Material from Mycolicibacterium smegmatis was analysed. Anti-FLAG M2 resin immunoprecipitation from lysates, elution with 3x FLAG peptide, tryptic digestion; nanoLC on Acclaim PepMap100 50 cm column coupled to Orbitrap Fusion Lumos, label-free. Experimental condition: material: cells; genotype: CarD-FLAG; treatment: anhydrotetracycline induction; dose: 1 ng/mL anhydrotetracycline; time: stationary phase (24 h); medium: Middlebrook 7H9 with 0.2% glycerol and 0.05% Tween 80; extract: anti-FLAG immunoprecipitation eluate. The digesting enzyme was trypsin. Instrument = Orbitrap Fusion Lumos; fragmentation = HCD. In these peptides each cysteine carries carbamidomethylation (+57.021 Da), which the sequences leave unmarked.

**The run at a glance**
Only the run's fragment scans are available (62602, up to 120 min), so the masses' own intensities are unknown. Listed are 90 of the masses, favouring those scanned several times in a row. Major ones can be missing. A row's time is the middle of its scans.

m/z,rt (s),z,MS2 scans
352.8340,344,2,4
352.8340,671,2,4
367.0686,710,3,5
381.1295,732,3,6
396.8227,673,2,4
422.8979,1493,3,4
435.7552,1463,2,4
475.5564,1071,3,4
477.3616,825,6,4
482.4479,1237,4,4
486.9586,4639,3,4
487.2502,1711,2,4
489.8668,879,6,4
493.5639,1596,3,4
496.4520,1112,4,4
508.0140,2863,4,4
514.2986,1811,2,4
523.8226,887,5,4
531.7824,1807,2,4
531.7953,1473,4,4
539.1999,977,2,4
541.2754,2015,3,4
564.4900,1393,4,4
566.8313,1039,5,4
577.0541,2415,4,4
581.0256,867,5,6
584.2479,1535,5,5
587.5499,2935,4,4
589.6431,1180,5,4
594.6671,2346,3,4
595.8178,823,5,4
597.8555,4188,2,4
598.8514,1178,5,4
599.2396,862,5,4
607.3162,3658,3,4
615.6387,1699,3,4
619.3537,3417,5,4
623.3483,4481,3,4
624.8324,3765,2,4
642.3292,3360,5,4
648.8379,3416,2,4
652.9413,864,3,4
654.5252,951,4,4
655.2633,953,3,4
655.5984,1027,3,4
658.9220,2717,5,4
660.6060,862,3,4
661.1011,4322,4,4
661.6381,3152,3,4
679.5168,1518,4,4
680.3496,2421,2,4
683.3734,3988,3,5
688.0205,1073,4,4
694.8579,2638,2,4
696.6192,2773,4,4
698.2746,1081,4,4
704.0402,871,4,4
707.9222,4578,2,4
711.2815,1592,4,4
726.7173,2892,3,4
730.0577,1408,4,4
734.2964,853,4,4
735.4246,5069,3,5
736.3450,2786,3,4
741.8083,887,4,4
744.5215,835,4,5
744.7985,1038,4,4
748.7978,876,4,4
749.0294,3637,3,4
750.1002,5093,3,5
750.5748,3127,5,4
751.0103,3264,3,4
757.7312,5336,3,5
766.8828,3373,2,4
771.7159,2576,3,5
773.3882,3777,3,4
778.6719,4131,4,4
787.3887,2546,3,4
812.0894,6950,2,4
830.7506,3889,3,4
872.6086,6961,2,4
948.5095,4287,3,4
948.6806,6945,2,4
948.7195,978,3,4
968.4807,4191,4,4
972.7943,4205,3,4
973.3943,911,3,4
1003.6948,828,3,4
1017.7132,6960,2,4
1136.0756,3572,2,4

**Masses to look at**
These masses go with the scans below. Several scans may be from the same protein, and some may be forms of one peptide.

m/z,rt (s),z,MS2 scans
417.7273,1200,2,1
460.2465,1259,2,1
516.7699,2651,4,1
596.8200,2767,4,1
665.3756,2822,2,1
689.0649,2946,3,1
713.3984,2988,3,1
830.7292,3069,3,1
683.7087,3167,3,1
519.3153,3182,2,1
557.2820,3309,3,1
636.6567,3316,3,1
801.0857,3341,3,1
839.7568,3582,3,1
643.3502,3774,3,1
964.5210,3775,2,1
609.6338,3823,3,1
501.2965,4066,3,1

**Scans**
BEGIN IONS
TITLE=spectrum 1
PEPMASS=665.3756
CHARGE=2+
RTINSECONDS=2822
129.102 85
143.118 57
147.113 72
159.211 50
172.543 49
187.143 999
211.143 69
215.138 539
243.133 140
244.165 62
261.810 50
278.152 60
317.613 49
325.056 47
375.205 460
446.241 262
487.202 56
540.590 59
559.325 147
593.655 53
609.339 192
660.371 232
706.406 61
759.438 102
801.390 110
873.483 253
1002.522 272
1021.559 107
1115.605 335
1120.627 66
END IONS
Peak labels:
y1-H2O: 129.102
y1: 147.113
a2: 187.143
b2: 215.138
internal LE: 243.133
y2: 278.152
y3: 375.205
y4: 446.241
y5: 559.325
y6: 660.371
y7: 759.438
y8: 873.483
y9: 1002.522
y10: 1115.605
Putative peptide: TILENVTLAPMK (prob. 0.99)
Protein: ABC-type polar-amino-acid transporter (MSMEI_2661, I7G996)

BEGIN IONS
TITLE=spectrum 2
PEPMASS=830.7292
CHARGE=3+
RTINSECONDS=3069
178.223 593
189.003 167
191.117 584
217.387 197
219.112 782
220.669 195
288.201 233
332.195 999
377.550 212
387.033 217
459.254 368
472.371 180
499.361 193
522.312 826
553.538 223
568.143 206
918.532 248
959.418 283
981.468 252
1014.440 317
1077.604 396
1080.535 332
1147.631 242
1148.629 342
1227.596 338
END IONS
Peak labels:
a2: 191.117
b2: 219.112
y2: 288.201
b3: 332.195
y4: 522.312
y17++: 959.418
y8: 981.468
y18-H2O++: 1014.440
y9: 1080.535
y10: 1227.596
Putative peptide: AFLLQGGDCAETFVDNTEPHIR (prob. 0.90)
Protein: Phospho-2-dehydro-3-deoxyheptonate aldolase AroG (aroG, A0R033)

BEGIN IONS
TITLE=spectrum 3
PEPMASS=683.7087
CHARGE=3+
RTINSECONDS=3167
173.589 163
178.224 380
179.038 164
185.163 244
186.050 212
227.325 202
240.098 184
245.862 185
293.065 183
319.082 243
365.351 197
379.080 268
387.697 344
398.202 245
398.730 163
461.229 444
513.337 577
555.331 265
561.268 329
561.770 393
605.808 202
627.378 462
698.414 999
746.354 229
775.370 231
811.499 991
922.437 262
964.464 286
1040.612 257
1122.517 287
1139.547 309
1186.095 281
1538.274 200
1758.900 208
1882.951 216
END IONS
Peak labels:
b8-H2O++: 387.697
b9-H2O++: 461.229
y5: 513.337
b11-H2O++: 561.268
b11-H2O++ iso1: 561.770
y6: 627.378
y7: 698.414
b8-NH3: 775.370
y8: 811.499
b9-NH3: 922.437
b11-NH3: 1122.517
b11: 1139.547
Putative peptide: QLDGAHVAFAEVIANPIGVK (prob. 0.90)
Protein: Phospho-2-dehydro-3-deoxyheptonate aldolase AroG (aroG, A0R033)

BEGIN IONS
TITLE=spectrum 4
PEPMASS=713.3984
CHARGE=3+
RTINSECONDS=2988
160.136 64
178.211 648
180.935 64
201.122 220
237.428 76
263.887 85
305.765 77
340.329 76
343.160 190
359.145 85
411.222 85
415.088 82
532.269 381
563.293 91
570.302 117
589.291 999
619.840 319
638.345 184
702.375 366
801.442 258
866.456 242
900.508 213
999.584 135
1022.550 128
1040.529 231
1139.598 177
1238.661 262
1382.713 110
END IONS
Peak labels:
a2: 201.122
b3: 343.160
y6: 532.269
b11++: 570.302
y7: 589.291
b12++: 619.840
y8: 702.375
y9: 801.442
y10: 900.508
y11: 999.584
b10: 1040.529
b11: 1139.598
b12: 1238.661
Putative peptide: DINLDVGKGQVVVVLGPSGSGK (prob. 0.90)
Protein: ABC-type polar-amino-acid transporter (MSMEI_2661, I7G996)

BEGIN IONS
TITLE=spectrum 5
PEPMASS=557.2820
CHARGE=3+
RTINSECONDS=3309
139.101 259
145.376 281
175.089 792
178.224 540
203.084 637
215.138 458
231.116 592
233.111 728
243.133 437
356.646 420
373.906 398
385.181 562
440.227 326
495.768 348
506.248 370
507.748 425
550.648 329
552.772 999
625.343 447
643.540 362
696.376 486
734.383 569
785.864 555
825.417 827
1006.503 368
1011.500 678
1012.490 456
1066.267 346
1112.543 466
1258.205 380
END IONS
Peak labels:
a2: 175.089
b2: 203.084
y8++: 506.248
y5: 625.343
y6: 696.376
y12++: 734.383
y7: 825.417
y8: 1011.500
y9: 1112.543
Putative peptide: MALELTWEALEHAR (prob. 0.90)
Protein: Polyketide synthase PKS13 (pks13, I7FMV0)

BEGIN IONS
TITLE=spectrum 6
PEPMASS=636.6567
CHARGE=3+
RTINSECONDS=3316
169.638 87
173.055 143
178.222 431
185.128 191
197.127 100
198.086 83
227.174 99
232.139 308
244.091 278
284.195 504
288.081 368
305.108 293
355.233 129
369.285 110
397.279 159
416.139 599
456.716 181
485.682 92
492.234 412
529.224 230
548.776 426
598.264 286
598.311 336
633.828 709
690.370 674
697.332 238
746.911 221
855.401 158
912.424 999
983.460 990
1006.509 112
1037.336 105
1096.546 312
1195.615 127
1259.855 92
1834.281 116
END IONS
Peak labels:
b2: 173.055
internal LA: 185.128
internal IL: 227.174
y2: 232.139
internal DQ: 244.091
internal LAV: 284.195
b3: 288.081
internal QIL: 355.233
internal ILAV: 397.279
b4: 416.139
y9++: 456.716
y10++: 492.234
b5: 529.224
y11++: 548.776
y5: 598.264
y12++: 598.311
y13++: 633.828
y14++: 690.370
y6: 697.332
y15++: 746.911
y8: 855.401
y9: 912.424
y10: 983.460
y11: 1096.546
y12: 1195.615
Putative peptide: DGDQILAVIAGSAVNHDGR (prob. 0.99)
Protein: Polyketide synthase PKS13 (pks13, I7FMV0)

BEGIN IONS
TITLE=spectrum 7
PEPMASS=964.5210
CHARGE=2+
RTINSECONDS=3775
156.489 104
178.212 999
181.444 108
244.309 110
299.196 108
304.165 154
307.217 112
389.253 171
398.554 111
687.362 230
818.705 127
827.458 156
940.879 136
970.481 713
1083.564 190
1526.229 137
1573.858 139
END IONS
Peak labels:
b3: 304.165
y6: 687.362
b8-H2O: 827.458
y9: 970.481
y10: 1083.564
Putative peptide: FVGLIDTVLPGEPIDQSK (prob. 0.60)
Protein: Polyketide synthase PKS13 (pks13, I7FMV0), if the peptide is right

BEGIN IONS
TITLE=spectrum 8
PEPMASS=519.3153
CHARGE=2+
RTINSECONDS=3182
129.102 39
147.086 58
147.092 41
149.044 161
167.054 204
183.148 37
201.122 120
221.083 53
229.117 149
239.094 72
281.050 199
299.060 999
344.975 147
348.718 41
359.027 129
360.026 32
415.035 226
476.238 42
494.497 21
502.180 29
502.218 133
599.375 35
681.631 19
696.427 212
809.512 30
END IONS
Peak labels:
y1-H2O: 129.102
a2: 201.122
b2: 229.117
y6++: 348.718
y5: 599.375
y6: 696.427
y7: 809.512
Putative peptide: DLLPPIIEK (prob. 0.90)
Protein: Phospho-2-dehydro-3-deoxyheptonate aldolase AroG (aroG, A0R033)

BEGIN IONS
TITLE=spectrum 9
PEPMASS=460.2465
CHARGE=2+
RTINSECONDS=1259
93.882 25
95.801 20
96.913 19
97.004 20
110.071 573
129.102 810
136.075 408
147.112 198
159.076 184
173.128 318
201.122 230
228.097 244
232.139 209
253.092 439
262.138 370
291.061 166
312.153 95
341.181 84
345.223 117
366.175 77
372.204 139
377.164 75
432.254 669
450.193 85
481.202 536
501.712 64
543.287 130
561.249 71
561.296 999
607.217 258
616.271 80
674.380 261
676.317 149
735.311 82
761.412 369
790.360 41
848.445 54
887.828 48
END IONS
Peak labels:
b2: 159.076
b3-H2O: 228.097
y2: 232.139
b4-H2O: 341.181
y3: 345.223
y7-H2O++: 372.204
y4: 432.254
y5-H2O: 543.287
y5: 561.296
y6: 674.380
y7: 761.412
y8: 848.445
Putative peptide: ASSLESIGR (prob. 0.99)
Protein: Polyketide synthase PKS13 (pks13, I7FMV0)

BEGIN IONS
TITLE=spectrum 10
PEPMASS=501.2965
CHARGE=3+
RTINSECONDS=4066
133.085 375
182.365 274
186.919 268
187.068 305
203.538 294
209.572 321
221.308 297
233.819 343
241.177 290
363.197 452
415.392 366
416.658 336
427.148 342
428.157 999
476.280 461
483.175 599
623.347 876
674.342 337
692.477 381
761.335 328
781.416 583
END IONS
Peak labels:
y3: 363.197
y4: 476.280
y5: 623.347
y7: 781.416
Putative peptide: QLVPLAVSAFLTSR (prob. 0.90)
Protein: Polyketide synthase PKS13 (pks13, I7FMV0)

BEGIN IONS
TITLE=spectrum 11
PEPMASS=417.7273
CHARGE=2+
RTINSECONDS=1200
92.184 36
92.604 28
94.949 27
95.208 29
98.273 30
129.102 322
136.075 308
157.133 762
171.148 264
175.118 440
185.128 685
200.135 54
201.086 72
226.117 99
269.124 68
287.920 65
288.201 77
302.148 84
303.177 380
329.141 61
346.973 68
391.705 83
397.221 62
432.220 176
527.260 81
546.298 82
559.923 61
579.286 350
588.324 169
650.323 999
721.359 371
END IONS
Peak labels:
a2: 157.133
y1: 175.118
b2: 185.128
y2: 303.177
y3: 432.220
y4: 579.286
y5: 650.323
y6: 721.359
Putative peptide: LAAFEQR (prob. 0.99)
Protein: Polyketide synthase PKS13 (pks13, I7FMV0)

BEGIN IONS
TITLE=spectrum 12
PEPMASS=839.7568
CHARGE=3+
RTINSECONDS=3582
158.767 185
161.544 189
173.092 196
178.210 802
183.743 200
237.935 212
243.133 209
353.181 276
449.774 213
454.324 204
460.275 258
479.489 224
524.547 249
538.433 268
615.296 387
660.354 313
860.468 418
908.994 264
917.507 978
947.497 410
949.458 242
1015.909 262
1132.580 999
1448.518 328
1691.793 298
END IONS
Peak labels:
b2: 173.092
y4: 460.275
b6: 615.296
y6: 660.354
y8: 860.468
y9: 947.497
y12: 1132.580
Putative peptide: TAEEIAAEQSELLGGASTVAELEAK (prob. 0.90)
Protein: Polyketide synthase PKS13 (pks13, I7FMV0)

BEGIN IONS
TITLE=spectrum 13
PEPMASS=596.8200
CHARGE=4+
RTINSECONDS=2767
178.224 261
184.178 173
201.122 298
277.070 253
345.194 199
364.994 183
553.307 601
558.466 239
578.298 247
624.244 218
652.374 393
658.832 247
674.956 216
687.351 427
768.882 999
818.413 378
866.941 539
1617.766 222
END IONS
Peak labels:
internal SI: 201.122
b5: 553.307
y15+++: 578.298
b6: 652.374
y12++: 687.351
y13++: 768.882
y14++: 818.413
y15++: 866.941
Putative peptide: RLPADVPVYGLERVEGSIEER (prob. 0.90)
Protein: Polyketide synthase PKS13 (pks13, I7FMV0)

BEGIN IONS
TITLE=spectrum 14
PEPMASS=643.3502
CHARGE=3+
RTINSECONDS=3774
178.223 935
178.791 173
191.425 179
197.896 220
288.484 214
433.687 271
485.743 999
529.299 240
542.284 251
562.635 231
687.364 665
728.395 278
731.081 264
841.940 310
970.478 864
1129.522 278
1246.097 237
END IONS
Peak labels:
y9++: 485.743
y10++: 542.284
y6: 687.364
b7-H2O: 728.395
y9: 970.478
Putative peptide: FVGLIDTVLPGEPIDQSK (prob. 0.60)
Protein: Polyketide synthase PKS13 (pks13, I7FMV0), if the peptide is right

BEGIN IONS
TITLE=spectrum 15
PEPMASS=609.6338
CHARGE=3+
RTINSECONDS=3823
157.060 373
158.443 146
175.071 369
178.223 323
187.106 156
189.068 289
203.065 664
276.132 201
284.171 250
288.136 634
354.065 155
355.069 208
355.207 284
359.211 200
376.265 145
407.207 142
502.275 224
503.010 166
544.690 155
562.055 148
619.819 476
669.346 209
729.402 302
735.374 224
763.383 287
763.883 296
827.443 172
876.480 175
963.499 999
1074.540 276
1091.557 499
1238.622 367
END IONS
Peak labels:
a2: 175.071
internal GM: 189.068
b2: 203.065
internal FQ: 276.132
y2: 284.171
internal VGM: 288.136
y3: 355.207
y4: 502.275
y10++: 619.819
y11++: 669.346
y6: 729.402
y13++: 763.383
y13++ iso1: 763.883
y8: 963.499
y9-NH3: 1074.540
y9: 1091.557
y10: 1238.622
Putative peptide: SDVGMVFQSFNLFAHK (prob. 0.99)
Protein: ABC-type polar-amino-acid transporter (MSMEI_2661, I7G996)

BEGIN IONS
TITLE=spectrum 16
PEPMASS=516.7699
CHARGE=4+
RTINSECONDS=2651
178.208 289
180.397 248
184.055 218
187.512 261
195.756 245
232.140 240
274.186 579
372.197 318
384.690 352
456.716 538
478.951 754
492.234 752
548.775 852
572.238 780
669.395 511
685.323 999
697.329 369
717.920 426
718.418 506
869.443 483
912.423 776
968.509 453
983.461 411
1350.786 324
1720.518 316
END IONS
Compared with scan 6, the neutral mass is about 156.10 Da heavier. The peaks in common include that scan's y2, y6, y9, y9++, y10, y10++ and y11++. Moved by the same mass: that scan's b4 to 572.238 (b5 here), b5 to 685.323 (b6 here).
Peak labels:
y2: 232.140
y7++: 384.690
y9++: 456.716
y10++: 492.234
y11++: 548.775
b5: 572.238
b6: 685.323
y6: 697.329
b8: 869.443
y9: 912.423
b9: 968.509
y10: 983.461
Putative peptide: RDGDQILAVIAGSAVNHDGR (prob. 0.90)
Protein: Polyketide synthase PKS13 (pks13, I7FMV0)

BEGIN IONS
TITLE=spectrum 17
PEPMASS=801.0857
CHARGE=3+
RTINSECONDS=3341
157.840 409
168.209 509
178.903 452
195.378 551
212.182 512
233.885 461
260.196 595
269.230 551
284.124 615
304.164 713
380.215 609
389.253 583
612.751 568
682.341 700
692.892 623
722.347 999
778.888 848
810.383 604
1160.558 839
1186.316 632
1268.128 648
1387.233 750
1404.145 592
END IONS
Peak labels:
internal PGE: 284.124
b3: 304.164
y13++: 722.347
y14++: 778.888
y10: 1160.558
Putative peptide: FVGLIDTVLPGEPIDQSKEGMR (prob. 0.60)
Protein: Polyketide synthase PKS13 (pks13, I7FMV0), if the peptide is right

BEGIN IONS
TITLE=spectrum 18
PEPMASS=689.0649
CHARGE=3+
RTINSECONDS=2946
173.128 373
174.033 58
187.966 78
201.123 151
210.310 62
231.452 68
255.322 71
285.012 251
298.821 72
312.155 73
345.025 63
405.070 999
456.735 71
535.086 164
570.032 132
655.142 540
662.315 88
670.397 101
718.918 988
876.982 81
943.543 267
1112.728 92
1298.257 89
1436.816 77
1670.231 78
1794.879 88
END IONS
Peak labels:
a2: 173.128
b2: 201.123
y12++: 670.397
y13++: 718.918
y8: 943.543
Putative peptide: TVLESVPPVTVPSEIEKLK (prob. 0.60)
Protein: Phospho-2-dehydro-3-deoxyheptonate aldolase AroG (aroG, A0R033), if the peptide is right

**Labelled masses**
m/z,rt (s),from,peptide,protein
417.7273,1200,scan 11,LAAFEQR,pks13
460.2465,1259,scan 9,ASSLESIGR,pks13
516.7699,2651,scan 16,RDGDQILAVIAGSAVNHDGR,pks13
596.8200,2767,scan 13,RLPADVPVYGLERVEGSIEER,pks13
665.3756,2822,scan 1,TILENVTLAPMK,ABC-type polar-amino-acid transporter (I7G996)
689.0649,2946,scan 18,TVLESVPPVTVPSEIEKLK (uncertain),"aroG, if the peptide is right"
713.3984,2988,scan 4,DINLDVGKGQVVVVLGPSGSGK,ABC-type polar-amino-acid transporter (I7G996)
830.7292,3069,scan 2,AFLLQGGDCAETFVDNTEPHIR,aroG
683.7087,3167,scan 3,QLDGAHVAFAEVIANPIGVK,aroG
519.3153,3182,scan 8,DLLPPIIEK,aroG
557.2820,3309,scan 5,MALELTWEALEHAR,pks13
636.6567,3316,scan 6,DGDQILAVIAGSAVNHDGR,pks13
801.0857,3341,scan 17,FVGLIDTVLPGEPIDQSKEGMR (uncertain),"pks13, if the peptide is right"
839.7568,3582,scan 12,TAEEIAAEQSELLGGASTVAELEAK,pks13
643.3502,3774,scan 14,FVGLIDTVLPGEPIDQSK (uncertain),"pks13, if the peptide is right"
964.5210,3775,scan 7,FVGLIDTVLPGEPIDQSK (uncertain),"pks13, if the peptide is right"
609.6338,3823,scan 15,SDVGMVFQSFNLFAHK,ABC-type polar-amino-acid transporter (I7G996)
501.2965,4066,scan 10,QLVPLAVSAFLTSR,pks13

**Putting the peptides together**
- Scans 1, 4 and 15: 3 peptides of ABC-type polar-amino-acid transporter (MSMEI_2661, I7G996). These scans cover residues 38-59 and 96-123 of its 261 residues.
- Scans 2, 3 and 8: 3 peptides of Phospho-2-dehydro-3-deoxyheptonate aldolase AroG (aroG, A0R033). These scans cover residues 79-100, 289-308 and 347-355 of its 464 residues. Scan 18 may belong here too.
- Scans 5, 6, 9, 10, 11, 12, 13 and 16: 8 peptides of Polyketide synthase PKS13 (pks13, I7FMV0). These scans cover residues 212-225, 373-392, 638-651, 670-678, 1148-1154, 1353-1377 and 1599-1619 of its 1841 residues. Scans 7, 14 and 17 may belong here too.